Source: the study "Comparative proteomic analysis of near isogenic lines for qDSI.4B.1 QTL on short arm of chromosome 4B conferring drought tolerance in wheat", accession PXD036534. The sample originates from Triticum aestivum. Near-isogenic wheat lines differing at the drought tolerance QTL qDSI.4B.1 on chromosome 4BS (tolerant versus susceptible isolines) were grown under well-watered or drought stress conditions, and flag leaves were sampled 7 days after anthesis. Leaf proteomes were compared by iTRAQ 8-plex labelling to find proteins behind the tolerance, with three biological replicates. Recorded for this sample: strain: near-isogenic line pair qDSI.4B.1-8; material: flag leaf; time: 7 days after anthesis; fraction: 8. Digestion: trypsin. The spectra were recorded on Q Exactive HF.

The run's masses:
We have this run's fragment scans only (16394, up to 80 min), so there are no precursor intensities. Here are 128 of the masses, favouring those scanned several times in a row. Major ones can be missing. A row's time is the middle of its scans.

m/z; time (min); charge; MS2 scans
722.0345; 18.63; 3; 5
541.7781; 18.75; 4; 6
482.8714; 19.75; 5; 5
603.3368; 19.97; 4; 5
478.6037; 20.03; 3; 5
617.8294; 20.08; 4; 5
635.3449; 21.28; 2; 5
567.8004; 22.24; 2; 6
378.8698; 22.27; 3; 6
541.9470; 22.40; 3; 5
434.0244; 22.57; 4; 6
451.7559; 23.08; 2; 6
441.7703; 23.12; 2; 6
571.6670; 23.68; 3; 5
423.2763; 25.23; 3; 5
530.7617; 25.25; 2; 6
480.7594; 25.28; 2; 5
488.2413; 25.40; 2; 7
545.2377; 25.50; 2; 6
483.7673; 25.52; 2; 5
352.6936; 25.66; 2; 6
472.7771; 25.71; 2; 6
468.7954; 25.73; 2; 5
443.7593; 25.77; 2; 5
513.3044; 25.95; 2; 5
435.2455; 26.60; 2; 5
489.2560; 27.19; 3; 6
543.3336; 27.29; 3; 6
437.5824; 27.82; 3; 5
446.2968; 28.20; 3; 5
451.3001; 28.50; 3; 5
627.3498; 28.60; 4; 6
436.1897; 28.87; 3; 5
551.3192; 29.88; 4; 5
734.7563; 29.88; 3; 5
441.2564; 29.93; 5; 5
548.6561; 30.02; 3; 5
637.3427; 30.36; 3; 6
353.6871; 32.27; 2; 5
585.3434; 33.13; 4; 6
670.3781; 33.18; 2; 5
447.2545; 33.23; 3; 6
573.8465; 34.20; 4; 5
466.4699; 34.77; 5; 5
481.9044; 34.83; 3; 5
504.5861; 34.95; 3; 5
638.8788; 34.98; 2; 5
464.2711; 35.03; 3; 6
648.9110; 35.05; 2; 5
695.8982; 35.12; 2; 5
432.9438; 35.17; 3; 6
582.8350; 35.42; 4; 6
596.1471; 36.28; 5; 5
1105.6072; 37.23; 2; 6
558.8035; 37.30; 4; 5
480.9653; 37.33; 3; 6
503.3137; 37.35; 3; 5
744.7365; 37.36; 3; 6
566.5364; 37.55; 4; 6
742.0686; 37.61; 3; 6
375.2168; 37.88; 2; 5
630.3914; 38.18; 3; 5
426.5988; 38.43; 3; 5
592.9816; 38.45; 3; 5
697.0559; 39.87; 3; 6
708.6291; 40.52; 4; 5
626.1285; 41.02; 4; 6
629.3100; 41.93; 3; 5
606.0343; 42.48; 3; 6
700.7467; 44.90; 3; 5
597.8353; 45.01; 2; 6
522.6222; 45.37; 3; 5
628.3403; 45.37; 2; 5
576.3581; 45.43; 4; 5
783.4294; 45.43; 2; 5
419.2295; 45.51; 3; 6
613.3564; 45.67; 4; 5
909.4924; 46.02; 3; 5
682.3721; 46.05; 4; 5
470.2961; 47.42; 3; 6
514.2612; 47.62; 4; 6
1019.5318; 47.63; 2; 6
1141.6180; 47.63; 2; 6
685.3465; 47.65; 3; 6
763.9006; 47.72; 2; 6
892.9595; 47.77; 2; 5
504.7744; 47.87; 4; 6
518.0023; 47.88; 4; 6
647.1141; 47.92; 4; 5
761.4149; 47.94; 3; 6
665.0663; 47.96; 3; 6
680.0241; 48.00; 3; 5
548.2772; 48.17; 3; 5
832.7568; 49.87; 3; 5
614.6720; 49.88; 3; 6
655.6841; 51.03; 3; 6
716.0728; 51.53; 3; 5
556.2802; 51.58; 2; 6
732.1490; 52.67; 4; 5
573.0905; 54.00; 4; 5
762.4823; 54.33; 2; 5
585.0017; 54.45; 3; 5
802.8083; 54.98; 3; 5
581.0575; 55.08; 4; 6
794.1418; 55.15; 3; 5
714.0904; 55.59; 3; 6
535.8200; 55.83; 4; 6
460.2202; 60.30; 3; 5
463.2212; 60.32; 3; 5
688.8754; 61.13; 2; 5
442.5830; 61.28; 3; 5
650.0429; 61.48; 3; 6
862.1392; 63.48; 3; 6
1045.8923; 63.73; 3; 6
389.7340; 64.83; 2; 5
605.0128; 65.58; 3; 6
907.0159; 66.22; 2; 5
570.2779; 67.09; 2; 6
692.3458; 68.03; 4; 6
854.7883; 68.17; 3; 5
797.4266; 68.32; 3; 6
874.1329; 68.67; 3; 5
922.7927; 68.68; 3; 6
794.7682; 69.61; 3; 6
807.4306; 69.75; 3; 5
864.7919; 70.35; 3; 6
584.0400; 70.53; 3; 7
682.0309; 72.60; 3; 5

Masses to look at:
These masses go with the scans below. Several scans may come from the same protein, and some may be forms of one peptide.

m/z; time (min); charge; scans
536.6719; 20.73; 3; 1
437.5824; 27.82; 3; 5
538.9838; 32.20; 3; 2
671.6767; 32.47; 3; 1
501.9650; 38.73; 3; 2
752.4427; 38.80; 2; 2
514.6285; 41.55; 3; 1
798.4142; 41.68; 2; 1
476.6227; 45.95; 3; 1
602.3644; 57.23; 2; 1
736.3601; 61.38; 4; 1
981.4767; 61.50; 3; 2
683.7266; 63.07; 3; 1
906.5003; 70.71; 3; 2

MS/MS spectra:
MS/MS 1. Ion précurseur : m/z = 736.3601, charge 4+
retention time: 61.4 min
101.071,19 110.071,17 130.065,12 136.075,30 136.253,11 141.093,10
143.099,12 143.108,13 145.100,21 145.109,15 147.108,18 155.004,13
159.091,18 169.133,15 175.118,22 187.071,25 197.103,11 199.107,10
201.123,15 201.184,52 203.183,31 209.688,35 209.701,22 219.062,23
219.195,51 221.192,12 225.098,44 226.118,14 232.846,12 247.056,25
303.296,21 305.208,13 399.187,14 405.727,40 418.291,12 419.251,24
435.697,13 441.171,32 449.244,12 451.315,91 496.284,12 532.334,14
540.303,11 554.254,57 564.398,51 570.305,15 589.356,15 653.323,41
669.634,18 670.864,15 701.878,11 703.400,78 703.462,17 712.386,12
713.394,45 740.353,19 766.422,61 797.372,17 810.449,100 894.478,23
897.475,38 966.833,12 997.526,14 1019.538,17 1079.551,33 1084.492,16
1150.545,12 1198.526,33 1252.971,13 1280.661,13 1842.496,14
Ions assigned:
- 451.315: y(1) +K(+304.21)
- 564.398: y(2) +L
- 713.394: y(3) +C(+45.99)
- 810.449: y(4) +P
- 405.727: y(4)++
- 897.475: y(5) +S
- 449.244: y(5)++
- 225.098: b(2) +SH
- 441.171: b(4) +SE
- 554.254: b(5) +I
- 653.323: b(6) +V
- 740.353: b(7) +S
- 797.372: b(8) +G
- 399.187: b(8)++
- 1084.492: b(11) +TGE
- 1198.526: b(12) +N
- 197.103: a(2)
- 110.071: imm. H
- 305.208: intact tag
Potential peptides:
- SHSEIVSGTGENIGEVTSGGFSPC(+45.99)LK(+304.21) (confidence 99%)

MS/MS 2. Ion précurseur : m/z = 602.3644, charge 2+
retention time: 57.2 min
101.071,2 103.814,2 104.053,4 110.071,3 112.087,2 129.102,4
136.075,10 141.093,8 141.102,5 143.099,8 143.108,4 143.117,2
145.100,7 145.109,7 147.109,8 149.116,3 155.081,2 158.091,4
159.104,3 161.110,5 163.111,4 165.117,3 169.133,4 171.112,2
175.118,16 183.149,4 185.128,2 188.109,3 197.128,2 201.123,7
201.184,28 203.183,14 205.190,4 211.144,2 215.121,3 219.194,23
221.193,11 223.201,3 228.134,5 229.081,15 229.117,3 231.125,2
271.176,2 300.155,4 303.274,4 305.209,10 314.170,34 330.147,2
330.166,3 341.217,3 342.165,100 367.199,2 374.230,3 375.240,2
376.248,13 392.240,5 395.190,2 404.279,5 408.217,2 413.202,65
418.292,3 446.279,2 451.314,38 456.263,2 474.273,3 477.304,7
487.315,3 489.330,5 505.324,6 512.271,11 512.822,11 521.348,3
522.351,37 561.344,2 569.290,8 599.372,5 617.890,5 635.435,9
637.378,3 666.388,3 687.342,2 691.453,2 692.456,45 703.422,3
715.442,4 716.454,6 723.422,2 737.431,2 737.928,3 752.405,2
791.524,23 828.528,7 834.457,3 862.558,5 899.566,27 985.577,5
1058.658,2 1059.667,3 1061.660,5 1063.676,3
Ions assigned:
- 451.314: y(1) +K(+304.21)
- 522.351: y(2) +A
- 635.435: y(3) +L
- 692.456: y(4) +G
- 791.524: y(5) +V
- 862.558: y(6) +A
- 229.081: b(2) +(+42.01)-AD
- 342.165: b(3) +L
- 413.202: b(4) +A
- 512.271: b(5) +V
- 569.290: b(6) +G
- 505.324: y(2)-NH3
- 395.190: b(4)-H2O
- 314.170: a(3)
- 143.117: internal AV-CO
- 171.112: internal AV
- 185.128: internal LA
- 201.123: internal DL-CO
- 228.134: internal AVG
- 229.117: internal DL
- 300.155: internal DLA
- 341.217: internal LAVG
- 305.209: intact tag
Potential peptides:
- (+42.01)-ADLAVGLAK(+304.21) (confidence 99%)

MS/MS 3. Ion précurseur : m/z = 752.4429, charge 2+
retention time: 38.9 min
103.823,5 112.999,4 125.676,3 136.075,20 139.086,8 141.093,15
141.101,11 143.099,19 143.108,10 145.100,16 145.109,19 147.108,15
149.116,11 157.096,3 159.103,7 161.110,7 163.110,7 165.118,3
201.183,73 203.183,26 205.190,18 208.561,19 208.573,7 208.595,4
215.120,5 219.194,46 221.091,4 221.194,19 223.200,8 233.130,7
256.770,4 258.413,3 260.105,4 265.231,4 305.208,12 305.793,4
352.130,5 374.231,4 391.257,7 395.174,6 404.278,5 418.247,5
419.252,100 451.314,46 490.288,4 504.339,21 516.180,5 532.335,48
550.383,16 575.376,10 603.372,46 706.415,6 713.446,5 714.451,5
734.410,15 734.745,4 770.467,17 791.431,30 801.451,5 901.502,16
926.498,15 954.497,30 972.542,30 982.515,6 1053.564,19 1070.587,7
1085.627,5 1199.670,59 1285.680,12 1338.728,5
Ions assigned:
- 451.314: y(1) +K(+304.21)
- 550.383: y(2) +V
- 713.446: y(3) +Y
- 770.467: y(4) +G
- 901.502: y(5) +M
- 972.542: y(6) +A
- 1085.627: y(7) +I
- 419.252: b(1) +(+304.21)-N
- 532.335: b(2) +I
- 603.372: b(3) +A
- 734.410: b(4) +M
- 791.431: b(5) +G
- 954.497: b(6) +Y
- 1053.564: b(7) +V
- 391.257: a(1)
- 504.339: a(2)
- 575.376: a(3)
- 706.415: a(4)
- 926.498: a(6)
- 221.091: internal GY
- 260.105: internal AMG
- 352.130: internal MGY
- 136.075: imm. Y
- 305.208: intact tag
Potential peptides:
- (+304.21)-NIAMGYVK(+304.21) (confidence 99%)

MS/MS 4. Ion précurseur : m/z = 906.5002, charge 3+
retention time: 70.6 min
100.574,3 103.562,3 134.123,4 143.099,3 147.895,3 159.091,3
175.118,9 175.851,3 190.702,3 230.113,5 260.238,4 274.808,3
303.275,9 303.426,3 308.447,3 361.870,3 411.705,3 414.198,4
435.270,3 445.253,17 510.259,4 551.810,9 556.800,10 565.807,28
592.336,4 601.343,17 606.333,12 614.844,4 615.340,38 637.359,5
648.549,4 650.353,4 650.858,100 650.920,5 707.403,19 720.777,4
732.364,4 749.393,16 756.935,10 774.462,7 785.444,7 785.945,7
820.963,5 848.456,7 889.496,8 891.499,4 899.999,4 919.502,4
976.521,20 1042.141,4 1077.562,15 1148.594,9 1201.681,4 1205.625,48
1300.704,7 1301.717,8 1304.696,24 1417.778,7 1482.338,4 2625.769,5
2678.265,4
Ions assigned:
- 175.118: y(1) +R
- 435.270: y(3) +FL
- 749.393: y(6) +GQE
- 848.456: y(7) +V
- 919.502: y(8) +A
- 976.521: y(9) +G
- 1077.562: y(10) +T
- 1148.594: y(11) +A
- 1205.625: y(12) +G
- 1304.696: y(13) +V
- 1417.778: y(14) +I
- 889.496: b(5)
- 445.253: b(5)++
- 565.807: b(8)++ +GPS
- 615.340: b(9)++ +V
- 1300.704: b(10) +A
- 650.858: b(10)++
- 707.403: b(11)++ +I
- 756.935: b(12)++ +V
- 785.444: b(13)++ +G
- 820.963: b(14)++ +A
- 899.999: b(16)++ +TG
- 732.364: y(6)-NH3
- 556.800: b(8)-H2O++
- 606.333: b(9)-H2O++
- 891.499: b(16)-NH3++
- 230.113: internal GAT
- 414.198: internal VGQE
- 785.945: b(13)++ isotope
- 1301.717: b(10) isotope
Potential peptides:
- (+304.21)-ALREDGPSVAIVGATGAVGQEFLR (confidence 99%)

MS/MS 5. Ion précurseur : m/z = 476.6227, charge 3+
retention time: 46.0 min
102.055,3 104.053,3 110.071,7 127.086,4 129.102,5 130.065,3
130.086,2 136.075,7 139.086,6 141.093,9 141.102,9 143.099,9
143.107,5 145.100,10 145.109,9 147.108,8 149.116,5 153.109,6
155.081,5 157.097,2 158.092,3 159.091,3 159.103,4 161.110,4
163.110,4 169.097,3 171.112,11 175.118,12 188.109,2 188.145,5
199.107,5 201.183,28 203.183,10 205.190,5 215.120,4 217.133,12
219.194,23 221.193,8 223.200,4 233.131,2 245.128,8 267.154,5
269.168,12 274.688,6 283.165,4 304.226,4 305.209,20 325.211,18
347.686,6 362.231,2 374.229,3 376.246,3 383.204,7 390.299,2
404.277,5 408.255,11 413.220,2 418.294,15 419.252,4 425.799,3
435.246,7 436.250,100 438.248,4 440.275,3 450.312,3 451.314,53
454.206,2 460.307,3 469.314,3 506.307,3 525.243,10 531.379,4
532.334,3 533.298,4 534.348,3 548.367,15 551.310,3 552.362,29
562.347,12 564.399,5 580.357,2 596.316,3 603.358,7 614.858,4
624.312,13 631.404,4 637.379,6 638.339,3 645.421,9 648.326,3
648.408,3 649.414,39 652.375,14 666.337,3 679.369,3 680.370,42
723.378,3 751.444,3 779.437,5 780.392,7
Ions assigned:
- 451.314: y(1) +K(+304.21)
- 552.362: y(2) +T
- 649.414: y(3) +P
- 325.211: y(3)++
- 436.250: b(1) +(+304.21)-M
- 533.298: b(2) +P
- 680.370: b(3) +F
- 779.437: b(4) +V
- 534.348: y(2)-H2O
- 631.404: y(3)-H2O
- 408.255: a(1)
- 652.375: a(3)
- 751.444: a(4)
- 104.053: imm. M
- 305.209: intact tag
Potential peptides:
- (+304.21)-MPFVPTK(+304.21) (confidence 99%)

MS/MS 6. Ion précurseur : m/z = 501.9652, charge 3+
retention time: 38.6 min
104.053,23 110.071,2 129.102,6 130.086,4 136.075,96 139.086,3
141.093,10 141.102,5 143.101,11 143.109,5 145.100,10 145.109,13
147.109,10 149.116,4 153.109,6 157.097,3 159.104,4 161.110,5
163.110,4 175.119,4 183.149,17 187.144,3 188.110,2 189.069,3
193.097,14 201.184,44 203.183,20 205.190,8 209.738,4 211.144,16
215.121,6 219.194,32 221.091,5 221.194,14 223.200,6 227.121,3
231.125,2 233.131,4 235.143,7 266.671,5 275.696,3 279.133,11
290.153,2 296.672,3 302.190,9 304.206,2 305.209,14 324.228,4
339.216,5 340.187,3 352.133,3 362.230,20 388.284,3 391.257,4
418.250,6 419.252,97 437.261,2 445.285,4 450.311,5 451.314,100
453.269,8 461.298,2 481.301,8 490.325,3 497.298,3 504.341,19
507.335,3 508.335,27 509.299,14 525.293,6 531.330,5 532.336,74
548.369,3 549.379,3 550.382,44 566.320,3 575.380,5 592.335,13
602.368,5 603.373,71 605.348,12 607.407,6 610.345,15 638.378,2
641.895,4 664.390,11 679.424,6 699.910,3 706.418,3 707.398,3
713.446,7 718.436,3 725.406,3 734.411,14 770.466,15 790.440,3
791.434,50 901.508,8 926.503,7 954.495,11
The same neutral mass as scan 3, at another charge and at about the same time. The peaks in common include that scan's b(4), b(5), b(6), y(1), y(2), y(3), y(4) and y(5).
Ions assigned:
- 451.314: y(1) +K(+304.21)
- 550.382: y(2) +V
- 275.696: y(2)++
- 713.446: y(3) +Y
- 770.466: y(4) +G
- 901.508: y(5) +M
- 419.252: b(1) +(+304.21)-N
- 532.336: b(2) +I
- 603.373: b(3) +A
- 734.411: b(4) +M
- 791.434: b(5) +G
- 954.495: b(6) +Y
- 391.257: a(1)
- 504.341: a(2)
- 575.380: a(3)
- 706.418: a(4)
- 926.503: a(6)
- 189.069: internal MG
- 193.097: internal GY-CO
- 221.091: internal GY
- 352.133: internal MGY
- 104.053: imm. M
- 136.075: imm. Y
- 305.209: intact tag
Potential peptides:
- (+304.21)-NIAMGYVK(+304.21) (confidence 99%)

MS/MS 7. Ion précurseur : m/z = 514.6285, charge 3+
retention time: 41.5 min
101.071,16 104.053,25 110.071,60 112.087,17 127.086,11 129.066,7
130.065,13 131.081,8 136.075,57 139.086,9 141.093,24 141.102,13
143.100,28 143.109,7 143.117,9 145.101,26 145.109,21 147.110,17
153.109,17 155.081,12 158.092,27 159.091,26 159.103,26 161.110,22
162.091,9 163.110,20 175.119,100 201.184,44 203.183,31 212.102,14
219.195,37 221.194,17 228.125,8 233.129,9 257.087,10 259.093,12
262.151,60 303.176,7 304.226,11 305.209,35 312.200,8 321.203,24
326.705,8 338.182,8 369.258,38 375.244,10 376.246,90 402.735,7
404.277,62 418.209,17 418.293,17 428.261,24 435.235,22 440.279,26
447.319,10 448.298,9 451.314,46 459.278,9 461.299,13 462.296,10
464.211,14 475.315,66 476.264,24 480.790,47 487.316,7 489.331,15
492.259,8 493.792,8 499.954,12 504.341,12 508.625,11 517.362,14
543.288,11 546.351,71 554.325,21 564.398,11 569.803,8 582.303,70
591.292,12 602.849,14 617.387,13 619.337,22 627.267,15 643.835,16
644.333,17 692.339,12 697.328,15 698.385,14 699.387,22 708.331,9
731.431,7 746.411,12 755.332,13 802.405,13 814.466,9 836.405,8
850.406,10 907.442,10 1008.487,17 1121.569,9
Ions assigned:
- 175.119: y(1) +R
- 338.182: y(2) +Y
- 435.235: y(3) +P
- 582.303: y(4) +F
- 697.328: y(5) +D
- 569.803: y(9)++
- 404.277: b(1) +(+304.21)-V
- 517.362: b(2) +I
- 480.790: b(6)++
- 554.325: b(7)++ +F
- 602.849: b(8)++ +P
- 158.092: y(1)-NH3
- 418.209: y(3)-NH3
- 836.405: y(6)-NH3
- 907.442: y(7)-NH3
- 1008.487: y(8)-NH3
- 1121.569: y(9)-NH3
- 508.625: precursor-H2O+++
- 112.087: imm. R-NH3
- 136.075: imm. Y
- 305.209: intact tag
Potential peptides:
- (+304.21)-VITARDFPYR (confidence 99%)

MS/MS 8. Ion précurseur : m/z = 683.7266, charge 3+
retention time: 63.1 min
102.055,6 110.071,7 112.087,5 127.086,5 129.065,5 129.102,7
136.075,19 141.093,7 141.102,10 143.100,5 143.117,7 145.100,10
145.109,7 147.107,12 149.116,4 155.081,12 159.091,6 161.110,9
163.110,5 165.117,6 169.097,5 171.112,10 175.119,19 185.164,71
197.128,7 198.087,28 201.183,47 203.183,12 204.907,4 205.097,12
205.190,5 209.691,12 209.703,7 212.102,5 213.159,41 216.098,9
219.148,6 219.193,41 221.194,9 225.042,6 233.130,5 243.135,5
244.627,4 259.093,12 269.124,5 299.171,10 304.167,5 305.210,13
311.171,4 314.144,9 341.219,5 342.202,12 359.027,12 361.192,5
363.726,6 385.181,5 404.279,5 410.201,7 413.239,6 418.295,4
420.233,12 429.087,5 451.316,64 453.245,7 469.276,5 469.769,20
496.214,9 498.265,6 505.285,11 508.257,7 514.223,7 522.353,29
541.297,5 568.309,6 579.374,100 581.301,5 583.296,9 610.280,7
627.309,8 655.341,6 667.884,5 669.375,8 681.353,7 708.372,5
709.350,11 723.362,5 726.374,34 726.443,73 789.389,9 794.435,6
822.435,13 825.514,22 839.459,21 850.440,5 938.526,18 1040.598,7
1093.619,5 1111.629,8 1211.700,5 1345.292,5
Ions assigned:
- 451.316: y(1) +K(+304.21)
- 522.353: y(2) +A
- 579.374: y(3) +G
- 726.443: y(4) +F
- 363.726: y(4)++
- 825.514: y(5) +V
- 1040.598: y(8) +GSA
- 1111.629: y(9) +A
- 213.159: b(2) +VI
- 342.202: b(3) +E
- 413.239: b(4) +A
- 541.297: b(6) +GA
- 655.341: b(7) +N
- 726.374: b(8) +A
- 839.459: b(9) +L
- 938.526: b(10) +V
- 1093.619: y(9)-H2O
- 708.372: b(8)-H2O
- 709.350: b(8)-NH3
- 822.435: b(9)-NH3
- 185.164: a(2)
- 129.065: internal AG
- 143.117: internal VA-CO
- 171.112: internal VA
- 198.087: internal AGS-H2O
- 205.097: internal FG
- 216.098: internal AGS
- 243.135: internal IE
- 299.171: internal NAL
- 304.167: internal VFG
- 314.144: internal AGAN
- 341.219: internal LVAG
- 102.055: imm. E
- 305.210: intact tag
Potential peptides:
- VIEAGANALVAGSAVFGAK(+304.21) (confidence 99%)

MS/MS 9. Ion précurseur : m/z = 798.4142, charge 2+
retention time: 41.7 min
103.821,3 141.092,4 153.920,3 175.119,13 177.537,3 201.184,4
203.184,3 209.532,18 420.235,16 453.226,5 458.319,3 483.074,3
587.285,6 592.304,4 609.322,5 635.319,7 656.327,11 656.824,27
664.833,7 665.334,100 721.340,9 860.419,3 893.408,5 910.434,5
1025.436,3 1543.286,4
Ions assigned: nothing assigned
Potential peptides: no peptide assigned

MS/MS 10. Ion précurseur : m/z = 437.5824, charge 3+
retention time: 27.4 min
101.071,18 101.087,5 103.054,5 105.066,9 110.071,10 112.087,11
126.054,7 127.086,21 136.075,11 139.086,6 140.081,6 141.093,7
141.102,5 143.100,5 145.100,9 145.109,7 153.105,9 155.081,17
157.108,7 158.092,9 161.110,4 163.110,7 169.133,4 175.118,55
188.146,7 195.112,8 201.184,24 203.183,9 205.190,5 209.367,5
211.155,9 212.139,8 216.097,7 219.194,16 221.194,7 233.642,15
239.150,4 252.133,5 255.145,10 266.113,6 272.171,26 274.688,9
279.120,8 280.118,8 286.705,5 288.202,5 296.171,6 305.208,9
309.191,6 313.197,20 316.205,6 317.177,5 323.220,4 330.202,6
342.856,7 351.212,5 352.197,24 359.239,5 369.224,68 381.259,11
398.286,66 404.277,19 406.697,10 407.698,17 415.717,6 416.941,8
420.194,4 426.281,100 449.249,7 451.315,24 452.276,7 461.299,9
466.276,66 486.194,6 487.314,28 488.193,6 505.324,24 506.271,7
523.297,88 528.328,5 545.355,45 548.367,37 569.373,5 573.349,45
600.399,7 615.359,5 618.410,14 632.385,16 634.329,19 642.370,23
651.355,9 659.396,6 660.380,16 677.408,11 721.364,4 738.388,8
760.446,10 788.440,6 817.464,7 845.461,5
Ions assigned:
- 175.118: y(1) +R
- 272.171: y(2) +P
- 369.224: y(3) +P
- 466.276: y(4) +P
- 233.642: y(4)++
- 523.297: y(5) +G
- 651.355: y(6) +Q
- 738.388: y(7) +S
- 313.197: b(3) +RVG
- 426.281: b(4) +I
- 573.349: b(5) +F
- 660.380: b(6) +S
- 788.440: b(7) +Q
- 845.461: b(8) +G
- 157.108: y(1)-H2O
- 158.092: y(1)-NH3
- 255.145: y(2)-NH3
- 351.212: y(3)-H2O
- 352.197: y(3)-NH3
- 449.249: y(4)-NH3
- 506.271: y(5)-NH3
- 634.329: y(6)-NH3
- 721.364: y(7)-NH3
- 239.150: b(2)-NH3
- 296.171: b(3)-NH3
- 642.370: b(6)-H2O
- 398.286: a(4)
- 545.355: a(5)
- 632.385: a(6)
- 760.446: a(7)
- 817.464: a(8)
- 127.086: internal GP-CO
- 155.081: internal GP
- 195.112: internal PP
- 216.097: internal SQ
- 252.133: internal GPP
- 101.071: imm. Q
- 112.087: imm. R-NH3
Potential peptides:
- RVGIFSQGPPPR (confidence 99%)

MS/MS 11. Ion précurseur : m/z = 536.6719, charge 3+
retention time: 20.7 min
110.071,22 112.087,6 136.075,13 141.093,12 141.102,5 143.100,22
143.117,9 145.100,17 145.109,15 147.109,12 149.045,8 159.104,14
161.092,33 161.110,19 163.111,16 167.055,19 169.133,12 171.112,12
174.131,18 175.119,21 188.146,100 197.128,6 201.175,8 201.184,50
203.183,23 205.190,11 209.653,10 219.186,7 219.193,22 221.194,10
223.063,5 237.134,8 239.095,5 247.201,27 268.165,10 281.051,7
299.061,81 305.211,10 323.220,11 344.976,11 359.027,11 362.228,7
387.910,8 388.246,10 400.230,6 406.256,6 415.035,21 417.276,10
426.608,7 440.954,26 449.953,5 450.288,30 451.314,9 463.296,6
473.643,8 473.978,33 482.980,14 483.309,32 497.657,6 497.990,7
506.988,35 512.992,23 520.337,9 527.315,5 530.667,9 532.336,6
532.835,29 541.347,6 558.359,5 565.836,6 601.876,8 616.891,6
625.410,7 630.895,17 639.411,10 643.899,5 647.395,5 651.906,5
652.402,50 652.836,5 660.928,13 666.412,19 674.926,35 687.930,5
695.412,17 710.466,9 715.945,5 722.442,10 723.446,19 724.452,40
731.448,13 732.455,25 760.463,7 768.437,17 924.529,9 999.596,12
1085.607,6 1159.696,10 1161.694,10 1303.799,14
Ions assigned:
- 161.092: y(2) +AA
- 527.315: y(6)
- 558.359: y(8)++ +K(+304.21)R
- 601.876: y(9)++ +S
- 406.256: b(1) +(+304.21)-T
- 463.296: b(3)++ +SK(+304.21)
- 541.347: b(4)++ +R
- 639.411: b(6)++ +PV
- 674.926: b(7)++ +A
- 724.452: b(8)++ +V
- 532.336: b(4)-H2O++
- 532.835: b(4)-NH3++
- 630.895: b(6)-NH3++
- 666.412: b(7)-NH3++
- 715.945: b(8)-NH3++
- 530.667: precursor-H2O+++
- 112.087: imm. R-NH3
- 305.211: intact tag
Potential peptides:
- (+304.21)-TSK(+304.21)RPVAVAA (confidence 99%)

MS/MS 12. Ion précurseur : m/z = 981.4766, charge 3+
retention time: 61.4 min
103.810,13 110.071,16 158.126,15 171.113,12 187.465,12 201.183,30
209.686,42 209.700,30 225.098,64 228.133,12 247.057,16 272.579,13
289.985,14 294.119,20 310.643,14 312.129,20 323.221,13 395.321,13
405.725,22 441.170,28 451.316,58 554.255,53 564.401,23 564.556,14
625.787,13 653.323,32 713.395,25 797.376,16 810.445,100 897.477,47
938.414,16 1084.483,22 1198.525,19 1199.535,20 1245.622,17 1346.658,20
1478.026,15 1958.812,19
Same neutral mass as scan 1, at another charge and at about the same time. The peaks in common include scan 1's b(11), b(12), y(1), y(2), y(3), y(4), y(4)++ and y(5).
Ions assigned:
- 451.316: y(1) +K(+304.21)
- 564.401: y(2) +L
- 713.395: y(3) +C(+45.99)
- 810.445: y(4) +P
- 405.725: y(4)++
- 897.477: y(5) +S
- 1245.622: y(9)
- 1346.658: y(10) +T
- 225.098: b(2) +SH
- 312.129: b(3) +S
- 441.170: b(4) +E
- 554.255: b(5) +I
- 653.323: b(6) +V
- 797.376: b(8) +SG
- 1084.483: b(11) +TGE
- 1198.525: b(12) +N
- 294.119: b(3)-H2O
- 171.113: internal IG
- 228.133: internal NI
- 247.057: internal PC(+45.99)
- 110.071: imm. H
- 1199.535: b(12) isotope
Potential peptides:
- SHSEIVSGTGENIGEVTSGGFSPC(+45.99)LK(+304.21) (confidence 99%)

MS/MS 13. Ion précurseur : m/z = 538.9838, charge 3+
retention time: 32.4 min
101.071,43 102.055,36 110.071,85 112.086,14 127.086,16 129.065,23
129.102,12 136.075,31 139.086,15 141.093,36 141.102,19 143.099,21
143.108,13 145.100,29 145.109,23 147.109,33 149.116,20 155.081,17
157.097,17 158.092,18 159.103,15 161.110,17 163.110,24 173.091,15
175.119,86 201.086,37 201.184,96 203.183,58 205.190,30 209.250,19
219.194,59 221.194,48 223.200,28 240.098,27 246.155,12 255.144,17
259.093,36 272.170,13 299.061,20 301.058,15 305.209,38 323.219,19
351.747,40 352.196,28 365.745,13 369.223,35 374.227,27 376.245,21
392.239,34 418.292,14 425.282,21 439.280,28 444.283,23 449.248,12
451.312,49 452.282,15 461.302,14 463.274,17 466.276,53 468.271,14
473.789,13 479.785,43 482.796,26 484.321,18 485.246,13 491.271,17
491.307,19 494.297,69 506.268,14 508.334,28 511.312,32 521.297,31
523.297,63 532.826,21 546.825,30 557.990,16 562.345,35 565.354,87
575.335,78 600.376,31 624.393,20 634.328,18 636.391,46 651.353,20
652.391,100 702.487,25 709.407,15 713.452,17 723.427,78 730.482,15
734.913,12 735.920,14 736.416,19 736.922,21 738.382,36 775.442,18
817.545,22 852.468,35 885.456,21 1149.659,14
Compared with scan 10, this peptide measures about 304.20 Da heavier. Shared peaks include that scan's y(1), y(2), y(3), y(4), y(5), y(6) and y(7). Shifted by that mass: scan 10's b(4) to 730.482, b(8) to 1149.659.
Ions assigned:
- 175.119: y(1) +R
- 272.170: y(2) +P
- 369.223: y(3) +P
- 466.276: y(4) +P
- 523.297: y(5) +G
- 651.353: y(6) +Q
- 738.382: y(7) +S
- 885.456: y(8) +F
- 730.482: b(4)
- 365.745: b(4)++
- 439.280: b(5)++ +F
- 482.796: b(6)++ +S
- 546.825: b(7)++ +Q
- 1149.659: b(8) +G
- 575.335: b(8)++
- 158.092: y(1)-NH3
- 255.144: y(2)-NH3
- 352.196: y(3)-NH3
- 449.248: y(4)-NH3
- 506.268: y(5)-NH3
- 634.328: y(6)-NH3
- 600.376: b(3)-NH3
- 713.452: b(4)-NH3
- 473.789: b(6)-H2O++
- 702.487: a(4)
- 101.071: imm. Q
- 112.086: imm. R-NH3
- 305.209: intact tag
Potential peptides:
- (+304.21)-RVGIFSQGPPPR (confidence 99%)

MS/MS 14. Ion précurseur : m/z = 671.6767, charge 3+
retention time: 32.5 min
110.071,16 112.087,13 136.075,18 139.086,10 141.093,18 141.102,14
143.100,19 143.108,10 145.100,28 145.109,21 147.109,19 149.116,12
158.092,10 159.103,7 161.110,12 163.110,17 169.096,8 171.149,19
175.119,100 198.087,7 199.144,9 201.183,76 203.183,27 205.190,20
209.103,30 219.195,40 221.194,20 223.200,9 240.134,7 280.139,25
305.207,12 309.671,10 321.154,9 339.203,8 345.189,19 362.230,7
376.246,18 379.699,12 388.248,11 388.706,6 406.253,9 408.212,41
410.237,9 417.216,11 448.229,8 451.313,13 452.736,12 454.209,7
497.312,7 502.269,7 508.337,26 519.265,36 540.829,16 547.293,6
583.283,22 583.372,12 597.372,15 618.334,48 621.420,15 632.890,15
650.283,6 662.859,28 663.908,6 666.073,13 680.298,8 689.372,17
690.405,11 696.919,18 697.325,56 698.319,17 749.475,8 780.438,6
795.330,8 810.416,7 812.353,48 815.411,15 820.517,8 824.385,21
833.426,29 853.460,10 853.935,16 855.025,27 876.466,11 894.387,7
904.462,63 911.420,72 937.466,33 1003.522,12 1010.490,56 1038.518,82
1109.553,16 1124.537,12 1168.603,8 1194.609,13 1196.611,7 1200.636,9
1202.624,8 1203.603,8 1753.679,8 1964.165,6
Ions assigned:
- 175.119: y(1) +R
- 583.283: y(5)
- 697.325: y(6) +N
- 812.353: y(7) +D
- 911.420: y(8) +V
- 1010.490: y(9) +V
- 1109.553: y(10) +V
- 209.103: b(2) +AH
- 280.139: b(3) +A
- 448.229: b(5) +PA
- 519.265: b(6) +A
- 618.334: b(7) +V
- 309.671: b(7)++
- 689.372: b(8) +A
- 345.189: b(8)++
- 388.706: b(9)++ +S
- 833.426: b(10) +G
- 417.216: b(10)++
- 904.462: b(11) +A
- 452.736: b(11)++
- 1003.522: b(12) +V
- 502.269: b(12)++
- 158.092: y(1)-NH3
- 321.154: y(2)-NH3
- 680.298: y(6)-NH3
- 795.330: y(7)-NH3
- 894.387: y(8)-NH3
- 379.699: b(9)-H2O++
- 815.411: b(10)-H2O
- 408.212: b(10)-H2O++
- 876.466: a(11)
- 141.102: internal AP-CO
- 169.096: internal AP
- 171.149: internal VV-CO
- 199.144: internal VV
- 240.134: internal APA
- 339.203: internal PAAV
- 410.237: internal PAAVA
- 110.071: imm. H
- 112.087: imm. R-NH3
- 136.075: imm. Y
Potential peptides:
- AHAPAAVASGAVVVDNSSAYR (confidence 99%)

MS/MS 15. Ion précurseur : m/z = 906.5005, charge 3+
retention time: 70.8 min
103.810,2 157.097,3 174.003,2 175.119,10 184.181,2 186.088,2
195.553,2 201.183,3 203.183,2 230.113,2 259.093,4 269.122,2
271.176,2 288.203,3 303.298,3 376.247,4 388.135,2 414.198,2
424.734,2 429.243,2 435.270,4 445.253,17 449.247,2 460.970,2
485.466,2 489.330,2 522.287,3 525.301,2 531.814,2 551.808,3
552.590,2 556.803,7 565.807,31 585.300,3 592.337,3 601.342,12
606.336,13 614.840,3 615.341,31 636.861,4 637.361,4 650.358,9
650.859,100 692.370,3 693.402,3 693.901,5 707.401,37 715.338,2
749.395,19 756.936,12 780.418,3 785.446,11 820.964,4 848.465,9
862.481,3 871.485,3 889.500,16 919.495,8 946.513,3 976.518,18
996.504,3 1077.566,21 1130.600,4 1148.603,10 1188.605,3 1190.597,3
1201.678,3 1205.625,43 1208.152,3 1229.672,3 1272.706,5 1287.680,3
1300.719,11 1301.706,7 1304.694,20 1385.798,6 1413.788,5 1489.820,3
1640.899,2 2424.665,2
The same precursor as scan 4 and at about the same time. Shared peaks include that scan's y(6), y(7), y(8), y(9), y(10), y(11), y(12) and y(13).
Ions assigned:
- 175.119: y(1) +R
- 288.203: y(2) +L
- 435.270: y(3) +F
- 692.370: y(5) +QE
- 749.395: y(6) +G
- 848.465: y(7) +V
- 424.734: y(7)++
- 919.495: y(8) +A
- 976.518: y(9) +G
- 1077.566: y(10) +T
- 1148.603: y(11) +A
- 1205.625: y(12) +G
- 1304.694: y(13) +V
- 376.247: b(1) +(+304.21)-A
- 489.330: b(2) +L
- 889.500: b(5) +RED
- 445.253: b(5)++
- 946.513: b(6) +G
- 522.287: b(7)++ +P
- 1130.600: b(8) +S
- 565.807: b(8)++
- 1229.672: b(9) +V
- 615.341: b(9)++
- 1300.719: b(10) +A
- 650.859: b(10)++
- 1413.788: b(11) +I
- 707.401: b(11)++
- 756.936: b(12)++ +V
- 785.446: b(13)++ +G
- 820.964: b(14)++ +A
- 871.485: b(15)++ +T
- 271.176: y(2)-NH3
- 1188.605: y(12)-NH3
- 556.803: b(8)-H2O++
- 606.336: b(9)-H2O++
- 862.481: b(15)-H2O++
- 1201.678: a(9)
- 1385.798: a(11)
- 157.097: internal VG
- 186.088: internal GQ
- 230.113: internal GAT
- 414.198: internal VGQE
Potential peptides:
- (+304.21)-ALREDGPSVAIVGATGAVGQEFLR (confidence 99%)

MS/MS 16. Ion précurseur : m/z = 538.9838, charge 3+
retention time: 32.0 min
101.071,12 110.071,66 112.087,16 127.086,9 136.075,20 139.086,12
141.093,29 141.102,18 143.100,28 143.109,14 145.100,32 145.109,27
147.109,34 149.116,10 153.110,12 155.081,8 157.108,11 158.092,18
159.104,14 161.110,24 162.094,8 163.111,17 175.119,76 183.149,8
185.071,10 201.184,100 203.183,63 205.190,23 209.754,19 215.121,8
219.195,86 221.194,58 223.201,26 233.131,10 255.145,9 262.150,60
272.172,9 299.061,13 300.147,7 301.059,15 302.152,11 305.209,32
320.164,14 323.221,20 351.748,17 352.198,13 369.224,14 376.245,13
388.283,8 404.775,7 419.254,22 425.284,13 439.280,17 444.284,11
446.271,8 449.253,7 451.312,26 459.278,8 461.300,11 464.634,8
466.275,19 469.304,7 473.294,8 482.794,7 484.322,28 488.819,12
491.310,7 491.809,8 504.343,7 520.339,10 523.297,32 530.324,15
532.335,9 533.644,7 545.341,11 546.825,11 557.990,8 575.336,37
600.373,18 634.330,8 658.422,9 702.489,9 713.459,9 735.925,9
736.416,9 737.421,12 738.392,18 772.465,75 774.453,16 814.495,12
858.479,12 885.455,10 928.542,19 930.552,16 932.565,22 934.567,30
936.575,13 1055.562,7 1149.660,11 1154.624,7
Same precursor as scan 13 and at about the same time. Shared peaks include scan 13's b(8)++, y(1), y(2), y(3), y(4), y(5), y(7) and y(8).
Ions assigned:
- 175.119: y(1) +R
- 272.172: y(2) +P
- 369.224: y(3) +P
- 466.275: y(4) +P
- 523.297: y(5) +G
- 262.150: y(5)++
- 738.392: y(7) +SQ
- 885.455: y(8) +F
- 1055.562: y(10) +GI
- 1154.624: y(11) +V
- 439.280: b(5)++
- 482.794: b(6)++ +S
- 546.825: b(7)++ +Q
- 1149.660: b(8) +G
- 575.336: b(8)++
- 157.108: y(1)-H2O
- 158.092: y(1)-NH3
- 255.145: y(2)-NH3
- 352.198: y(3)-NH3
- 449.253: y(4)-NH3
- 634.330: y(6)-NH3
- 600.373: b(3)-NH3
- 713.459: b(4)-NH3
- 101.071: imm. Q
- 112.087: imm. R-NH3
Potential peptides:
- (+304.21)-RVGIFSQGPPPR (confidence 99%)

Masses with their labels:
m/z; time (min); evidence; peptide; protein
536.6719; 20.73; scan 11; (+304.21)-TSK(+304.21)RPVAVAA; Ribulose-phosphate 3-epimerase (W5E5Z3)
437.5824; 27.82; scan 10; RVGIFSQGPPPR; Aminomethyltransferase (A0A9R1JBC1)
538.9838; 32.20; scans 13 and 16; (+304.21)-RVGIFSQGPPPR; Aminomethyltransferase (A0A9R1JBC1)
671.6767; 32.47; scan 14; AHAPAAVASGAVVVDNSSAYR; aspartate-semialdehyde dehydrogenase (A0A9R1KVE0)
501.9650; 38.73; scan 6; (+304.21)-NIAMGYVK(+304.21); Aminomethyltransferase (A0A9R1JBC1)
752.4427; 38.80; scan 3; (+304.21)-NIAMGYVK(+304.21); Aminomethyltransferase (A0A9R1JBC1)
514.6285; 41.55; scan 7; (+304.21)-VITARDFPYR; aspartate-semialdehyde dehydrogenase (A0A9R1KVE0)
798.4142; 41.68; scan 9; not assigned; -
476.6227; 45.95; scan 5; (+304.21)-MPFVPTK(+304.21); Aminomethyltransferase (A0A9R1JBC1)
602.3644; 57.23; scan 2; (+42.01)-ADLAVGLAK(+304.21); Disease resistance protein RPM1 (A0A9R1L6H6)
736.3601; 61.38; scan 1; SHSEIVSGTGENIGEVTSGGFSPC(+45.99)LK(+304.21); Aminomethyltransferase (A0A9R1JBC1)
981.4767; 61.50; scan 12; SHSEIVSGTGENIGEVTSGGFSPC(+45.99)LK(+304.21); Aminomethyltransferase (A0A9R1JBC1)
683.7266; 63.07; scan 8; VIEAGANALVAGSAVFGAK(+304.21); Ribulose-phosphate 3-epimerase (W5E5Z3)
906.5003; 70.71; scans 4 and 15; (+304.21)-ALREDGPSVAIVGATGAVGQEFLR; aspartate-semialdehyde dehydrogenase (A0A9R1KVE0)

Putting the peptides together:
- Scans 1, 3, 5, 6, 10, 12, 13 and 16: 4 peptides of Aminomethyltransferase (CFC21_025505, A0A9R1JBC1). These scans cover residues 332-369, 371-378 and 404-410 of its 415 residues.
- Scans 4, 7, 14 and 15: 3 peptides of aspartate-semialdehyde dehydrogenase (CFC21_073636, A0A9R1KVE0). These scans cover residues 32-65 and 115-135 of its 374 residues.
- Scans 8 and 11: 2 peptides of Ribulose-phosphate 3-epimerase (LOC123093298, W5E5Z3). These scans cover residues 235-253 and 264-273 of its 273 residues.